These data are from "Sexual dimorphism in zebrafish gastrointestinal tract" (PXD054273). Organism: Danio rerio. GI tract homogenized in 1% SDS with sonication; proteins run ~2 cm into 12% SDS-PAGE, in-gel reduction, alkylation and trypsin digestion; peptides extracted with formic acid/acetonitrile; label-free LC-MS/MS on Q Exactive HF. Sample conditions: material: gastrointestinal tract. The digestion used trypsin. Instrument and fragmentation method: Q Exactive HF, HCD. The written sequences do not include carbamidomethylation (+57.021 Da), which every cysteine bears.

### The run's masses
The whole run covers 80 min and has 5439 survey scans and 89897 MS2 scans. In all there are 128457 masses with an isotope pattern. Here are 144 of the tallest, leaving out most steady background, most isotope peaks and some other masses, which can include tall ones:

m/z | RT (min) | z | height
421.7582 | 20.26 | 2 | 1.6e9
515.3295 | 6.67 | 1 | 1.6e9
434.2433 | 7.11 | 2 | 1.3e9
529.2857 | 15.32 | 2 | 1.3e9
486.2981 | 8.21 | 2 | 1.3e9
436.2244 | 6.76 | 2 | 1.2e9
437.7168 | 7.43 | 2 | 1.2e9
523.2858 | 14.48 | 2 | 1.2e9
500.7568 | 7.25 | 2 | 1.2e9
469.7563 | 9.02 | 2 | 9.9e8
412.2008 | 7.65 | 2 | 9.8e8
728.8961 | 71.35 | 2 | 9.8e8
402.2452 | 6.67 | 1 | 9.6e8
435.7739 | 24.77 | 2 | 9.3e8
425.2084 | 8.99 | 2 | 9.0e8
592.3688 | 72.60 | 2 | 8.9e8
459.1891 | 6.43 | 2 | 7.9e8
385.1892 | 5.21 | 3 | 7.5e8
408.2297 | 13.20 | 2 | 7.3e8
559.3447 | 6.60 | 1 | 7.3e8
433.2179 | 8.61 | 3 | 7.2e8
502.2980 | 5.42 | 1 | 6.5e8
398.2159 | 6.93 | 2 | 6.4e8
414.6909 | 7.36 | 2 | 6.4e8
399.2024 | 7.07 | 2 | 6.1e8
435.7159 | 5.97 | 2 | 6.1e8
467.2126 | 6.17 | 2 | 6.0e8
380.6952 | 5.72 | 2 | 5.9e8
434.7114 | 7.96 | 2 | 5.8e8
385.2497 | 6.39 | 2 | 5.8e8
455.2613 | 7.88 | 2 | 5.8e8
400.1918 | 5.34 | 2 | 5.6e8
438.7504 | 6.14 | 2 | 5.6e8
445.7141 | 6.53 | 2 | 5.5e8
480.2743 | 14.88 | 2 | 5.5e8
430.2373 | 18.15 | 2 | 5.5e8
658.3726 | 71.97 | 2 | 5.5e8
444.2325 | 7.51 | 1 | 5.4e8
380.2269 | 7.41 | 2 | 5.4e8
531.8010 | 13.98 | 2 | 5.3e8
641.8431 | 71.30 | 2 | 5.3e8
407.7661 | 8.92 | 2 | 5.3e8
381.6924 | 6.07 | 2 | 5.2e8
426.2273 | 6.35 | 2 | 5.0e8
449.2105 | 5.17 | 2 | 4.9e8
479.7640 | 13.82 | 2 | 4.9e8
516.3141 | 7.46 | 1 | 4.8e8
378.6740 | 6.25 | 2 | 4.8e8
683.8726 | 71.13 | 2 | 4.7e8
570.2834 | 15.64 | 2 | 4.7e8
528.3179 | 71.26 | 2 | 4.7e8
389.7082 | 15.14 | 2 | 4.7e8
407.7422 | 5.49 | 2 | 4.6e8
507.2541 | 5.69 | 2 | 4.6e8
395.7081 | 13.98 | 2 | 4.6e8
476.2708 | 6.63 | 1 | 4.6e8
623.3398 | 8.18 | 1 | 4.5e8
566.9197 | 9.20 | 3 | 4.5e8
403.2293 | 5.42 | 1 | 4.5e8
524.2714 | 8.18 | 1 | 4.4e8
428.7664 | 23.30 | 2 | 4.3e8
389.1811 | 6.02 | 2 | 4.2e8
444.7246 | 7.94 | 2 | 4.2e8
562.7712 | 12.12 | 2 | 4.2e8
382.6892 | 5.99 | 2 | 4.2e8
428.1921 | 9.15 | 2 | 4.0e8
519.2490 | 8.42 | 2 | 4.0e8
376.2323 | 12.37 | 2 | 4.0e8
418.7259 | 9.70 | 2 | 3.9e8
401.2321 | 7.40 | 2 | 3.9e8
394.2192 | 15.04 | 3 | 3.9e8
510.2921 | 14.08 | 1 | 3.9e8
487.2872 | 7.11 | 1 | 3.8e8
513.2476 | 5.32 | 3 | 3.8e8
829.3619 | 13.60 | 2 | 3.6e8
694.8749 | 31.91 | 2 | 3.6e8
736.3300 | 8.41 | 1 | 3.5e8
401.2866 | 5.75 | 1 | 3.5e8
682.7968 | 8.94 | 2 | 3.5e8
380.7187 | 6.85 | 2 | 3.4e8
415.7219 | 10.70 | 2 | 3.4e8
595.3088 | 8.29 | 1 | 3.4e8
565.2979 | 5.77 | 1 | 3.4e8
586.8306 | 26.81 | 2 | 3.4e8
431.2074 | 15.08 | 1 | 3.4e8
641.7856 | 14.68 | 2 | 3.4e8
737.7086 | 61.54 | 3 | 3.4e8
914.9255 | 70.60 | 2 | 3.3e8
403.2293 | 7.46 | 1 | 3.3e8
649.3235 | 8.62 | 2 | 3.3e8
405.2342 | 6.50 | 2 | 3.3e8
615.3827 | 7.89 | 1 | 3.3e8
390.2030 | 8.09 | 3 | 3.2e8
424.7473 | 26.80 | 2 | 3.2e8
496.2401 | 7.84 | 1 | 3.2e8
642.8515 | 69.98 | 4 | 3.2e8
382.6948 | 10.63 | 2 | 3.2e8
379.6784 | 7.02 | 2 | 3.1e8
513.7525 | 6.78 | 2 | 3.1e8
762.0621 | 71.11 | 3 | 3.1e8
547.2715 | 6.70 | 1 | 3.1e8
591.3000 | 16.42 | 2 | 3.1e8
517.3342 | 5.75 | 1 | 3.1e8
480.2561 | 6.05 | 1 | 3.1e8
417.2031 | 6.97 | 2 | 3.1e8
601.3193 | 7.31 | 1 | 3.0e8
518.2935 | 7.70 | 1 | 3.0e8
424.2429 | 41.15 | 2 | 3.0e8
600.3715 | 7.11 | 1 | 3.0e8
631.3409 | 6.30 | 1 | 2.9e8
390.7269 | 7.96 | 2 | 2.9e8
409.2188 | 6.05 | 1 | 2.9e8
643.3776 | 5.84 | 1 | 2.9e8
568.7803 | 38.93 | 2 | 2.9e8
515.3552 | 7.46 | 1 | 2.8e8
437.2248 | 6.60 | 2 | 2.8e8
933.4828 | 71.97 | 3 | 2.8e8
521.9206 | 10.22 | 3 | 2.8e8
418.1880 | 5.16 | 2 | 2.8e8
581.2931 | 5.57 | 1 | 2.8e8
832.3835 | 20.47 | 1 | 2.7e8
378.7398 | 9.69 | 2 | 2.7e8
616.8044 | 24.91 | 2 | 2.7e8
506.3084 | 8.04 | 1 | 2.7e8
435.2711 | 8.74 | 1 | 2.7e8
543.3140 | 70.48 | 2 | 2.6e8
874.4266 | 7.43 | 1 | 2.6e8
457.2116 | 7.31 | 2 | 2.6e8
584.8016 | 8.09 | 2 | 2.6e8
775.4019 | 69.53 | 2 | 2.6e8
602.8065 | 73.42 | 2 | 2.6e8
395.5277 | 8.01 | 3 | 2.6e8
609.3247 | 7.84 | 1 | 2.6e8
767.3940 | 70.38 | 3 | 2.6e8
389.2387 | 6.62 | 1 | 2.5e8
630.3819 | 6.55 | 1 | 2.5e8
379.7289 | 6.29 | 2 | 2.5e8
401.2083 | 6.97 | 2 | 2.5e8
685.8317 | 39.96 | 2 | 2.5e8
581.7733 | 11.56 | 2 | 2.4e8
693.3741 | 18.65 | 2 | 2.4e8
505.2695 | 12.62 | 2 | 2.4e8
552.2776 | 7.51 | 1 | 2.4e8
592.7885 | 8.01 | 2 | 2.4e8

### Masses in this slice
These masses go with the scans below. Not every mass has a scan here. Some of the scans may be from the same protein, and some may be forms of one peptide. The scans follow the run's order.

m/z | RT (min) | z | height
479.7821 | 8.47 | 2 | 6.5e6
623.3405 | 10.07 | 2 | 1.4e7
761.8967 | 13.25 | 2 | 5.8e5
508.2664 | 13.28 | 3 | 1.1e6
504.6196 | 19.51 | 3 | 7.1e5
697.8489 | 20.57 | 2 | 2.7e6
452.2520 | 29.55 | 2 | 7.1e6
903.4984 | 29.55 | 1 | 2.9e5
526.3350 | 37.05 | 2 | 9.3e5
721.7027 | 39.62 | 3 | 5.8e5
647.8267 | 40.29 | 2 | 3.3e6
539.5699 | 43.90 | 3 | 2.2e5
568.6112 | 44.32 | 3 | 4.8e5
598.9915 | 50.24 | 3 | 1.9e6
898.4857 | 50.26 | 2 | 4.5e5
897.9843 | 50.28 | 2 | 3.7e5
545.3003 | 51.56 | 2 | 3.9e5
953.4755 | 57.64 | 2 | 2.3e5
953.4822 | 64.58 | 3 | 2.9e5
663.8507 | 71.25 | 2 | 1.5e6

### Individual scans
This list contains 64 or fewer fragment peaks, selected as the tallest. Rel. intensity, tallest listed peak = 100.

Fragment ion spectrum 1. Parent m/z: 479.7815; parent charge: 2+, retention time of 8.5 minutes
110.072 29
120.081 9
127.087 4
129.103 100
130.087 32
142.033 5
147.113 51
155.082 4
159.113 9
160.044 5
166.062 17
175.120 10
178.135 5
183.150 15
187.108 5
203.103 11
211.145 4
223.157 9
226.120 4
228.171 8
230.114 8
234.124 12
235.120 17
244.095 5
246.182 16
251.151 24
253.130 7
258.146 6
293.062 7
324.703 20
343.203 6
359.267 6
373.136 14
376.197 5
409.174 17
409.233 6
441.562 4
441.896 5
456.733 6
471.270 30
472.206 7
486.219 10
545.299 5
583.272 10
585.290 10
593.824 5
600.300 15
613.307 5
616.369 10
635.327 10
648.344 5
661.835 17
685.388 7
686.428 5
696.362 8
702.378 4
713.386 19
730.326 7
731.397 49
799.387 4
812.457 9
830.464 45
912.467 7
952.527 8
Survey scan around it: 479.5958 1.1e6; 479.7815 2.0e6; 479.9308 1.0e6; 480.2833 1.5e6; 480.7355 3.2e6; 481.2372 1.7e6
Candidate: KVDQEIVK (prob. 99%)
Explained peaks:
129.103: y1-H2O+
130.087: y1-NH3+
147.113: y1+
211.145: b2-NH3+
228.171: b2+
246.182: y2+
343.203: b3+
359.267: y3+
373.136: internal-DQE
471.270: parent-NH3++
472.206: internal-VDQE
486.219: internal-DQEI
583.272: b5-NH3+
600.300: b5+
616.369: y5+
685.388: a6+
696.362: b6-NH3+
713.386: b6+
731.397: y6+
812.457: b7+
830.464: y7+

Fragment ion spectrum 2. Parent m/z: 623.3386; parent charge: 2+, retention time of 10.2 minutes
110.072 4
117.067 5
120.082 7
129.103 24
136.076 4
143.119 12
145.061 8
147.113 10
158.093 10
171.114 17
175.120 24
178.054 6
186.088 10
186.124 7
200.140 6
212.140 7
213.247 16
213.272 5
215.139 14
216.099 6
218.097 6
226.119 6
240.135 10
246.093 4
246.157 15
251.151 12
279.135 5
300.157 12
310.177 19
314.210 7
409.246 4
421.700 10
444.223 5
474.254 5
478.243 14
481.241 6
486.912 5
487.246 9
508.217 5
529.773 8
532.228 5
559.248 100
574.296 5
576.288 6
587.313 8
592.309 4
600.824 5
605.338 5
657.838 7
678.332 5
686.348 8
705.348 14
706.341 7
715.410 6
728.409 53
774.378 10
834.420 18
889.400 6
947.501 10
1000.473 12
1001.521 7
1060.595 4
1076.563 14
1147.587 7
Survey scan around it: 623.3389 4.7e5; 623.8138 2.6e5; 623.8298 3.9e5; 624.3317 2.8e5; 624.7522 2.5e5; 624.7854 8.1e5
Candidate: not identified

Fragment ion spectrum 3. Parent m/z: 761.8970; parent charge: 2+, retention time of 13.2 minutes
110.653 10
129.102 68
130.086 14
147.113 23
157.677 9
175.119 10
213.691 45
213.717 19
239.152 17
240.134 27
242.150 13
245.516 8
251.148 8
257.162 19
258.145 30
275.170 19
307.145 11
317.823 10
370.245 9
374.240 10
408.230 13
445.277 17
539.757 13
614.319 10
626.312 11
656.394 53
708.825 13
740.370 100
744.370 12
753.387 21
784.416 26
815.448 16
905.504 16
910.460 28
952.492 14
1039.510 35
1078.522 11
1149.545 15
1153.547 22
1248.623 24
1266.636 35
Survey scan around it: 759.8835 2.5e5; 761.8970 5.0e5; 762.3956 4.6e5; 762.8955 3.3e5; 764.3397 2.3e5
Candidate: KQLNSGAYTDAVQK (prob. 99%)
Explained peaks:
129.102: y1-H2O+
130.086: y1-NH3+
147.113: y1+
239.152: b2-H2O+
240.134: b2-NH3+
242.150: internal-QL
257.162: b2+
258.145: y2-NH3+
275.170: y2+
370.245: b3+
374.240: y3+
445.277: y4+
539.757: b10++
753.387: parent-NH3++
952.492: y9+
1039.510: y10+
1078.522: b10+
1149.545: b11+
1153.547: y11+
1248.623: b12+
1266.636: y12+

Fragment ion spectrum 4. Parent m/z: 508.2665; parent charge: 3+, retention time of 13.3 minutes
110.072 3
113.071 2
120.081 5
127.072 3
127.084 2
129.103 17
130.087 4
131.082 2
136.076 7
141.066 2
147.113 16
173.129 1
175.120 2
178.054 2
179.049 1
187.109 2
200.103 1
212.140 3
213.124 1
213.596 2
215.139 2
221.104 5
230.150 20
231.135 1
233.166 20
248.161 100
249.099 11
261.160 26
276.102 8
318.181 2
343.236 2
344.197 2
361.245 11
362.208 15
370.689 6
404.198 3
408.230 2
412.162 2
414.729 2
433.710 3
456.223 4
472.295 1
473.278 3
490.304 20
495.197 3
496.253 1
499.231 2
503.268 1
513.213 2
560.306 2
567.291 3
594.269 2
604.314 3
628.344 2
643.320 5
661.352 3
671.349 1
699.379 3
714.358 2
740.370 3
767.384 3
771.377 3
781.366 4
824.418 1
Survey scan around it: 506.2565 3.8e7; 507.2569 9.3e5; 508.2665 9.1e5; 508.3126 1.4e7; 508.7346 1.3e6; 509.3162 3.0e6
Candidate: KQLNSGAYTDAVQK (prob. 90%)
Explained peaks:
129.103: y1-H2O+
130.087: y1-NH3+
136.076: immonium Y
147.113: y1+
404.198: y7-NH3++
560.306: y5+
628.344: b6+
661.352: y6+
699.379: b7+
824.418: y7+

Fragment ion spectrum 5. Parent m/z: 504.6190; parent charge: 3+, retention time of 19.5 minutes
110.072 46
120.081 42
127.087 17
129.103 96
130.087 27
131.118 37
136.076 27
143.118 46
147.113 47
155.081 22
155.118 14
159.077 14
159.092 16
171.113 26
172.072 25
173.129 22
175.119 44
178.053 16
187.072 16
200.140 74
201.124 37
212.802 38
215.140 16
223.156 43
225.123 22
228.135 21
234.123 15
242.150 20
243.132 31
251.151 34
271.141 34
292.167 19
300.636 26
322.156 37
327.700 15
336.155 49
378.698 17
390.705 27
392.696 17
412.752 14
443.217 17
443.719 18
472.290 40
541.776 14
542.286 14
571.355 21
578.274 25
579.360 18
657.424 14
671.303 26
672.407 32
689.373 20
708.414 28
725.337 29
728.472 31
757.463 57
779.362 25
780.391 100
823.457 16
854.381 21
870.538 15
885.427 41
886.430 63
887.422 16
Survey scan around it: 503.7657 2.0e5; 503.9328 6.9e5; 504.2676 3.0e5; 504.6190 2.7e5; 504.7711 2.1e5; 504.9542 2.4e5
Candidate: GGPHNHAIAGVAVALK (prob. 85%)
Explained peaks:
110.072: immonium H
129.103: y1-H2O+
130.087: y1-NH3+
147.113: y1+
300.636: b6++
336.155: b7++
392.696: b8++
541.776: b12++
657.424: y7+
671.303: b7+
728.472: y8+

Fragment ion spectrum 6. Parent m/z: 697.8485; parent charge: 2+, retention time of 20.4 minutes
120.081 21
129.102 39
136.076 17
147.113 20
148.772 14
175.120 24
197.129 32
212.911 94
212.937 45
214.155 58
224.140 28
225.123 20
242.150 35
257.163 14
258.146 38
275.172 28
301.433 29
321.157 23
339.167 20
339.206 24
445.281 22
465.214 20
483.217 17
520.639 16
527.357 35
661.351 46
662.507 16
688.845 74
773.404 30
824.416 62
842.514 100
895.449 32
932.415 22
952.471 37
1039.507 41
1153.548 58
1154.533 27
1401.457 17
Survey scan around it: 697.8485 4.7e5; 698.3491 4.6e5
Against scan 4, this peptide measures about 128.10 Da lighter. The peaks in common include that scan's y1+, y6+ and y7+.
Candidate: QLNSGAYTDAVQK (prob. 99%)
Explained peaks:
129.102: y1-H2O+
136.076: immonium Y
147.113: y1+
214.155: a2+
224.140: b2-H2O+
225.123: b2-NH3+
242.150: b2+
257.163: y2-H2O+
258.146: y2-NH3+
275.172: y2+
339.167: b3-NH3+
445.281: y4+
483.217: b5-NH3+
661.351: y6+
688.845: parent-H2O++
824.416: y7+
895.449: y8+
932.415: b9-H2O+
952.471: y9+
1039.507: y10+
1153.548: y11+

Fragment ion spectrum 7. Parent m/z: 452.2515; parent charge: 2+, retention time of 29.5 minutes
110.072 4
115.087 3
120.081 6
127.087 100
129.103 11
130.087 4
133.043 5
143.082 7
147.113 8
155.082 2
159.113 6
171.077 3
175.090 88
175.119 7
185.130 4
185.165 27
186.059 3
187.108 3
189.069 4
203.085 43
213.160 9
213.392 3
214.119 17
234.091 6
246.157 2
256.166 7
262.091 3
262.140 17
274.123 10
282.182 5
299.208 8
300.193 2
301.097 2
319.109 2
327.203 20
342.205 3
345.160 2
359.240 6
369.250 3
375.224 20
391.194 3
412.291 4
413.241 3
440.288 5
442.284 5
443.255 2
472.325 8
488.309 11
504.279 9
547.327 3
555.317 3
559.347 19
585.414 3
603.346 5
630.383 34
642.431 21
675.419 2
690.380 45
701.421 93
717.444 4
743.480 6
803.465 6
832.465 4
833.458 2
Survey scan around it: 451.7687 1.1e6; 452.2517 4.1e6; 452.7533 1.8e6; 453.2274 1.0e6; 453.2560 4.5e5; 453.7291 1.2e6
Candidate: AMAAALLDK (prob. 99%)
Explained peaks:
115.087: internal-AA-CO
129.103: y1-H2O+
130.087: y1-NH3+
143.082: internal-AA
147.113: y1+
175.090: a2+
185.130: internal-AL
203.085: b2+
214.119: internal-AAA
256.166: internal-AAL
262.140: y2+
274.123: b3+
327.203: internal-AAAL
342.205: y7-H2O++
345.160: b4+
369.250: internal-AALL
375.224: y3+
413.241: internal-ALLD
488.309: y4+
559.347: y5+
630.383: y6+
701.421: y7+
832.465: y8+

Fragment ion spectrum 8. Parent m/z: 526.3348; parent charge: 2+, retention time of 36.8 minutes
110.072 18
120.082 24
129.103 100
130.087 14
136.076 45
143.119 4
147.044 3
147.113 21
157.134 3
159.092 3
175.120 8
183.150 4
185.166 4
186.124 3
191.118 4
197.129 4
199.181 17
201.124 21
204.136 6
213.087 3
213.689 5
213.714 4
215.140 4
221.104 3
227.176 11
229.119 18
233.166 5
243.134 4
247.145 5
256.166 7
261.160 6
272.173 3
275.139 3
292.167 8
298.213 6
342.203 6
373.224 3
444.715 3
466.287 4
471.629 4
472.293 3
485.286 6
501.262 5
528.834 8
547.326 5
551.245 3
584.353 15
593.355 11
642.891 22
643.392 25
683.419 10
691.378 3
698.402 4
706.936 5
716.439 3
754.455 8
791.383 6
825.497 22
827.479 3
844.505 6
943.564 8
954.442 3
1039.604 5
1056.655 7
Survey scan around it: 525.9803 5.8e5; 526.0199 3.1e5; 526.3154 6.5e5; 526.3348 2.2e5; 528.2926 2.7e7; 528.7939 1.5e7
Candidate: LLAAVVVNPR (prob. 99%)
Explained peaks:
175.120: y1+
199.181: a2+
227.176: b2+
272.173: y2+
298.213: b3+
485.286: y4+
584.353: y5+
683.419: y6+
754.455: y7+
825.497: y8+

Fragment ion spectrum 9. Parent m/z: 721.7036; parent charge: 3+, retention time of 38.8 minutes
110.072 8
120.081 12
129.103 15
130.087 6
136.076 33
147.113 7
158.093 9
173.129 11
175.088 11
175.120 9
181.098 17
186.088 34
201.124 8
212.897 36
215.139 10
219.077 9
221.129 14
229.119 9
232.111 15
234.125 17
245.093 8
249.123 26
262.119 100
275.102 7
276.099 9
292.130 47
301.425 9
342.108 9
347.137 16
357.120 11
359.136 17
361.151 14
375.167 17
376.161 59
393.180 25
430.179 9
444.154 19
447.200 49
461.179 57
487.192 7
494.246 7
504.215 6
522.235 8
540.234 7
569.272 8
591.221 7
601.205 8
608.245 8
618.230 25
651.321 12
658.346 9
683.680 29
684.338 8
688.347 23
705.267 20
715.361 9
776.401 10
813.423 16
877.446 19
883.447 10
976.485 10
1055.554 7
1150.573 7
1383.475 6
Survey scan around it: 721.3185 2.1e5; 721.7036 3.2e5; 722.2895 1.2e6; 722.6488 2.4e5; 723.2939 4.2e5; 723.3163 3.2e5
Candidate: unknown

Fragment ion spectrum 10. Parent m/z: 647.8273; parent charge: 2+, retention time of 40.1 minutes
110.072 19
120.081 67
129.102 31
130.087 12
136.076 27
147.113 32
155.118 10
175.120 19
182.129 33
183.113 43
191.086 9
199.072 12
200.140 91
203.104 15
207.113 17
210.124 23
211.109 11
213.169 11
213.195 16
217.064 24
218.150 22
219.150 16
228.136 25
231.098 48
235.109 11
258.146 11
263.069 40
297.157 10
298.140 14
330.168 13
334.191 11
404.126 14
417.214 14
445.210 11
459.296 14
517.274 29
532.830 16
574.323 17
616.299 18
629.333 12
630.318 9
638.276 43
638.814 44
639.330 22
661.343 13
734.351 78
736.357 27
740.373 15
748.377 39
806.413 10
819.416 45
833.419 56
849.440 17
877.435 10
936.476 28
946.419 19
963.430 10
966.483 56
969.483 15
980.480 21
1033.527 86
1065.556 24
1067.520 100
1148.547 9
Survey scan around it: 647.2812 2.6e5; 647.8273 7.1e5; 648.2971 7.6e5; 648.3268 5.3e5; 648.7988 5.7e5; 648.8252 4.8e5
Candidate: QVSFVCDQLAK (prob. 99%)
Explained peaks:
120.081: immonium F
129.102: y1-H2O+
130.087: y1-NH3+
147.113: y1+
200.140: a2+
207.113: internal-SF-CO
210.124: b2-H2O+
211.109: b2-NH3+
218.150: y2+
228.136: b2+
235.109: internal-SF
297.157: b3-H2O+
298.140: b3-NH3+
404.126: internal-CDQ
417.214: y7++
445.210: b4-NH3+
459.296: y4+
574.323: y5+
734.351: y6+
833.419: y7+
946.419: b8-H2O+
980.480: y8+
1067.520: y9+
1148.547: b10+
Probably co-isolated: M(ox)DPSLTEMVEK/2 at m/z 648.30, with b2+ 263.069, y6+ 736.357, y7+ 849.440, y8+ 936.476, y9+ 1033.527

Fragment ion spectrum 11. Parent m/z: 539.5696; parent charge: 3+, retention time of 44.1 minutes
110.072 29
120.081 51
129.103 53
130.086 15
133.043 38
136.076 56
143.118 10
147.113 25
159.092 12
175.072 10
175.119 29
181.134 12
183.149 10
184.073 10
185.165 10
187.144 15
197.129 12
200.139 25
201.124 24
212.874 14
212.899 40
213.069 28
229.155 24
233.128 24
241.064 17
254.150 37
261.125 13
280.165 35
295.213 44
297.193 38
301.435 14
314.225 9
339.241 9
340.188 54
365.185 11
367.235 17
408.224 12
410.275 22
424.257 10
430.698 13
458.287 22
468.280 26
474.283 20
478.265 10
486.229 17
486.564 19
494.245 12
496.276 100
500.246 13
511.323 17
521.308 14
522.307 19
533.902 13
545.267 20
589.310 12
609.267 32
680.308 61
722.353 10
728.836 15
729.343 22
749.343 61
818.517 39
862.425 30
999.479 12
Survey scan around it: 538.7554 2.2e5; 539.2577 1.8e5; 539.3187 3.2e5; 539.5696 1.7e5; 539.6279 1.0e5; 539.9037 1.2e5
Candidate: CPGESSHICDWIR (prob. 99%)
Explained peaks:
110.072: immonium H
133.043: a1+
159.092: immonium W
175.119: y1+
474.283: y3+
486.229: y12+++
486.564: y12+++ isotope
500.246: y7++
589.310: y4+
680.308: y11++
728.836: y12++
729.343: y12++ isotope
749.343: y5+
862.425: y6+
999.479: y7+

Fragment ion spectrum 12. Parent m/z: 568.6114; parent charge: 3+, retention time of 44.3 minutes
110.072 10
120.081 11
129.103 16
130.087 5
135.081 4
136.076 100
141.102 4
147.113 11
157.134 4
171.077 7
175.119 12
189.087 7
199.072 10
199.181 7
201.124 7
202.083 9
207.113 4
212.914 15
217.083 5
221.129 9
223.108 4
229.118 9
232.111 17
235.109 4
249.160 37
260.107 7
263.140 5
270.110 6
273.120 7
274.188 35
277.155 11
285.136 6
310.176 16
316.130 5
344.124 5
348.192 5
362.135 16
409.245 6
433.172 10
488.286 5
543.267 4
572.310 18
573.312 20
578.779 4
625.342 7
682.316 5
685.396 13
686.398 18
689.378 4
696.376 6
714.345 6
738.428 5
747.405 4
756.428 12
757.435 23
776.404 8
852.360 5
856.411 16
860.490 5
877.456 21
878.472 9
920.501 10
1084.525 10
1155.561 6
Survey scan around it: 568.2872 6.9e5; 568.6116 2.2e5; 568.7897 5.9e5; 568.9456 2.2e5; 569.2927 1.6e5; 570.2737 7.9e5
Candidate: LYSNAADICGHLDVR (prob. 99%)
Explained peaks:
110.072: immonium H
136.076: immonium Y
175.119: y1+
249.160: a2+
273.120: internal-SNA
274.188: y2+
277.155: b2+
696.376: y6+
714.345: y13++
856.411: y7+
1084.525: y9+
1155.561: y10+
Probably co-isolated: ESYAIYVYK/2 at m/z 568.29, with y1+ 147.113, b2+ 217.083, y2+ 310.176, y3+ 409.245, y4+ 572.310, y5+ 685.396, y6+ 756.428

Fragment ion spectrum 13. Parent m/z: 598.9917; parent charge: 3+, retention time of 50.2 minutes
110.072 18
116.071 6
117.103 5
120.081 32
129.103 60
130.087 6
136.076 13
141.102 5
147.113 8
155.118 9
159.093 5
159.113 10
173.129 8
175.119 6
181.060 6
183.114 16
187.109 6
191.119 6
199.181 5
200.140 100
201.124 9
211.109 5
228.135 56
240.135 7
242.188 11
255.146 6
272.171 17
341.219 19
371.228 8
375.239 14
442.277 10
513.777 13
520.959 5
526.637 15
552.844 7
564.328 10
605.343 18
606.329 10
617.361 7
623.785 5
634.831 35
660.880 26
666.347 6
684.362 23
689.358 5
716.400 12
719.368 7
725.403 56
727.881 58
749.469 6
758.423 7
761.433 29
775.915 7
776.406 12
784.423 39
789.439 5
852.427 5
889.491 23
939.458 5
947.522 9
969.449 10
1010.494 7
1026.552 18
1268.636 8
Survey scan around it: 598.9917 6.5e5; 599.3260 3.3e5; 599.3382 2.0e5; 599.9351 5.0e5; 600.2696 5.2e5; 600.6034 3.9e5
Candidate: NLISVGGQHQGVYGLPR (prob. 99%)
Explained peaks:
110.072: immonium H
136.076: immonium Y
159.113: internal-SV-CO
173.129: internal-IS-CO
175.119: y1+
183.114: internal-IS-H2O
187.109: internal-SV
200.140: a2+
201.124: internal-IS
211.109: b2-NH3+
228.135: b2+
255.146: y2-NH3+
272.171: y2+
341.219: b3+
442.277: y4+
513.777: y9++
605.343: y5+
634.831: y12++
684.362: y13++
719.368: y14-NH3++
727.881: y14++
761.433: y7+
775.915: y15-NH3++
784.423: y15++
889.491: y8+
1026.552: y9+

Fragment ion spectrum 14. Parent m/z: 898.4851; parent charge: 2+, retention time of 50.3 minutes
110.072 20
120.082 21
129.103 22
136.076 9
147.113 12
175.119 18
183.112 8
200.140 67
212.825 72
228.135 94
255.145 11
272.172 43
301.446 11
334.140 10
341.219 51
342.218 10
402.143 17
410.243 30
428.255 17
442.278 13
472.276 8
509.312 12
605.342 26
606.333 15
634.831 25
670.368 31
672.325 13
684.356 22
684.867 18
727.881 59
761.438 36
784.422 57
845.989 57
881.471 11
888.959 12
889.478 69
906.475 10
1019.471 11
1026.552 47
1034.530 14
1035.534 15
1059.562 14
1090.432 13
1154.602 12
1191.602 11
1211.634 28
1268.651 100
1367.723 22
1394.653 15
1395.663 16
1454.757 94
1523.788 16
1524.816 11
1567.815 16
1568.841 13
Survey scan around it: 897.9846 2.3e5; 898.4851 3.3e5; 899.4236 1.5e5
Candidate: NLISVGGQHQGVYGLPR at M+1 (prob. 99%)
Explained peaks:
110.072: immonium H
136.076: immonium Y
175.119: y1+
200.140: a2+
228.135: b2+
255.145: y2-NH3+
272.172: y2+
341.219: b3+
410.243: b4-H2O+
428.255: b4+
442.278: y4+
509.312: b5-H2O+
605.342: y5+
634.831: y12++
684.356: y13++
727.881: y14++
761.438: y7+
784.422: y15++
906.475: b9+
1026.552: y9+
1034.530: b10+
1035.534: b10+ isotope
1154.602: y10+
1211.634: y11+
1268.651: y12+
1367.723: y13+
1454.757: y14+
1523.788: b15+

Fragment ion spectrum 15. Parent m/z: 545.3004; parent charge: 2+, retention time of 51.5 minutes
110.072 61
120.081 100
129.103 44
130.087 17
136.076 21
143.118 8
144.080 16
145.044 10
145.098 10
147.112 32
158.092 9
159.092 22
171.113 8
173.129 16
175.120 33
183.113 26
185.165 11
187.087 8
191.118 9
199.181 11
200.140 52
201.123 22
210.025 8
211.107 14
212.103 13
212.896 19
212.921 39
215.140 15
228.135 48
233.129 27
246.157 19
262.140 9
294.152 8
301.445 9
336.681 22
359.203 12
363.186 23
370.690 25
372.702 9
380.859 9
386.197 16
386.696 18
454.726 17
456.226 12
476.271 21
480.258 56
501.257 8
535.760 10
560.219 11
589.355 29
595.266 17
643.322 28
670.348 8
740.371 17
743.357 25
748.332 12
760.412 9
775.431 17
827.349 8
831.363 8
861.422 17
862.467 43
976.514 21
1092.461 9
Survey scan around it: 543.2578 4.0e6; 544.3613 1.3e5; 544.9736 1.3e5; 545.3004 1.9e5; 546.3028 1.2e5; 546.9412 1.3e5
Candidate: LNSWLLSEK (prob. 99%)
Explained peaks:
129.103: y1-H2O+
130.087: y1-NH3+
147.112: y1+
159.092: immonium W
200.140: a2+
211.107: b2-NH3+
228.135: b2+
363.186: y3+
476.271: y4+
589.355: y5+
775.431: y6+
862.467: y7+
976.514: y8+

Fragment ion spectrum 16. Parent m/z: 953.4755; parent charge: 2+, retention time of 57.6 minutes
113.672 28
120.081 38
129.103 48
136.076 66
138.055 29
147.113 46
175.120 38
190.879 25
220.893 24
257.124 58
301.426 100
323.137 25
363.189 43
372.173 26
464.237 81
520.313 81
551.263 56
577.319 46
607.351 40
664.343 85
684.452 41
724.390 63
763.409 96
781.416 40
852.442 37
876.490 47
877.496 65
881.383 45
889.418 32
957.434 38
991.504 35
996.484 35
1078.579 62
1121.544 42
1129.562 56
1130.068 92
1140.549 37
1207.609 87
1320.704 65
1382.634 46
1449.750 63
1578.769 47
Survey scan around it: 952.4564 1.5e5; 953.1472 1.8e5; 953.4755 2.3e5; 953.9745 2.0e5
Candidate: AGQAEELETLQESPIYK (prob. 99%)
Explained peaks:
129.103: y1-H2O+
136.076: immonium Y
147.113: y1+
257.124: b3+
520.313: y4+
607.351: y5+
1078.579: y9+
1320.704: y11+
1449.750: y12+

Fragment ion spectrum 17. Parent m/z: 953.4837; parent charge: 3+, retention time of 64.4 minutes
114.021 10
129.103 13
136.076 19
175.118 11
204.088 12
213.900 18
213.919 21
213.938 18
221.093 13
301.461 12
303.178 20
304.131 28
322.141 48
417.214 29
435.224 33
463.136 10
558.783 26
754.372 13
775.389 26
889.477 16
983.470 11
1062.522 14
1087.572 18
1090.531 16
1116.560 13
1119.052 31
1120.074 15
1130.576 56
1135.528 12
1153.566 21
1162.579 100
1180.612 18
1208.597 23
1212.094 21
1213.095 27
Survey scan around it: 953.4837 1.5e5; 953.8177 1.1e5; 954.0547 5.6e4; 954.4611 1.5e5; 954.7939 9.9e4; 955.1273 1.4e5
Candidate: GYTLVSGGTDNHLVLVDLRPQGM(ox)DGAR at M+1 (prob. 80%) or GYTLVSGGTDNHLVLVDLRP(ox)QGMDGAR at M+1 (prob. 10%)
Localization is not certain.
Explained peaks for the leading candidate:
136.076: immonium Y
175.118: y1+
221.093: b2+
303.178: y3+
304.131: b3-H2O+
322.141: b3+
417.214: b4-H2O+
435.224: b4+
558.783: y10++
1116.560: y10+
1119.052: y21++
1130.576: y22-CH4SO++
1153.566: y22-H2O++
1162.579: y22++
1212.094: y23++

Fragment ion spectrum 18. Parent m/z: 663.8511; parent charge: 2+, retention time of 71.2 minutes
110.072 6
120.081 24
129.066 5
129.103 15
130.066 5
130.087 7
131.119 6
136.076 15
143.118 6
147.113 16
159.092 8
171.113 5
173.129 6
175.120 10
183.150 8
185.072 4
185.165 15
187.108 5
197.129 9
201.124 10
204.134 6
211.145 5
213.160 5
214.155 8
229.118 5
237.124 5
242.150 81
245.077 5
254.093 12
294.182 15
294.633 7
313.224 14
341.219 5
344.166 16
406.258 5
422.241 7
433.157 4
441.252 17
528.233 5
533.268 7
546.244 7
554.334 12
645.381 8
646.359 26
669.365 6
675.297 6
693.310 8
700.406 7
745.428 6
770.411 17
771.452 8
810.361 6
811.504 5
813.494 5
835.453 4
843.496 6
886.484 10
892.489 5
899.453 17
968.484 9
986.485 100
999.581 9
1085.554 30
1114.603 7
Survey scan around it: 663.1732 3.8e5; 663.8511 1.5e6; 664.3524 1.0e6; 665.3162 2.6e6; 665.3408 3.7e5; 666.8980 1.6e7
Candidate: AGLVSETDLFFK (prob. 99%)
Explained peaks:
120.081: immonium F
129.066: b2+
129.103: y1-H2O+
130.087: y1-NH3+
143.118: internal-GL-CO
147.113: y1+
171.113: internal-GL
185.165: internal-LV-CO
187.108: internal-VS
201.124: internal-DL-CO
213.160: internal-LV
214.155: a3+
229.118: internal-DL
242.150: b3+
294.182: y2+
313.224: a4+
341.219: b4+
433.157: internal-SETD
441.252: y3+
554.334: y4+
669.365: y5+
770.411: y6+
899.453: y7+
986.485: y8+
1085.554: y9+

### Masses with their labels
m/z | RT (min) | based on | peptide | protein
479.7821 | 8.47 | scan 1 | KVDQEIVK | ndufb10
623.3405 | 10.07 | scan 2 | no label | -
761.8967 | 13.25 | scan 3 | KQLNSGAYTDAVQK | ppt1
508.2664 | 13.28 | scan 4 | KQLNSGAYTDAVQK | ppt1
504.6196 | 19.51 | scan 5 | GGPHNHAIAGVAVALK | shmt2
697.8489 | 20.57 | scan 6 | QLNSGAYTDAVQK | ppt1
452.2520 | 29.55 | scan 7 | AMAAALLDK | shmt2
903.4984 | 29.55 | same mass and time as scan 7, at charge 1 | AMAAALLDK | shmt2
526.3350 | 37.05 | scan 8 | LLAAVVVNPR | thoc5
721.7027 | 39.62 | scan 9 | no label | -
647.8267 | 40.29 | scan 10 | QVSFVCDQLAK | ppt1
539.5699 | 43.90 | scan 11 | CPGESSHICDWIR | ppt1
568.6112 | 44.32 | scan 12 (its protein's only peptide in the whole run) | LYSNAADICGHLDVR | coasy (rests on one peptide)
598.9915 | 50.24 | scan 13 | NLISVGGQHQGVYGLPR | ppt1
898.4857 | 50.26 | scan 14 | NLISVGGQHQGVYGLPR at M+1 | ppt1
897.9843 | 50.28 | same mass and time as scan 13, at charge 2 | NLISVGGQHQGVYGLPR | ppt1
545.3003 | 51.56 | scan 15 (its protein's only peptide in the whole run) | LNSWLLSEK | tmem167b (rests on one peptide)
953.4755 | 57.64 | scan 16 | AGQAEELETLQESPIYK | ppt1
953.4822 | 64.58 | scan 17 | GYTLVSGGTDNHLVLVDLRPQGM(ox)DGAR at M+1 (site uncertain) | shmt2
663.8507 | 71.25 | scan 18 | AGLVSETDLFFK | thoc5

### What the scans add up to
- Scans 3, 4, 6, 10, 11, 13, 14 and 16: 6 peptides of Palmitoyl-protein thioesterase 1 (ppt1, F1R8J6). These scans cover residues 88-98, 132-175 and 246-262 of its 303 residues.
- Scans 5, 7 and 17: 3 peptides of glycine hydroxymethyltransferase (shmt2, A9LDD9). These scans cover residues 313-328 and 348-383 of its 492 residues.
- Scans 8 and 18: 2 peptides of THO complex subunit 5 homolog (thoc5, Q6NY52). These scans cover residues 542-553 and 563-572 of its 684 residues.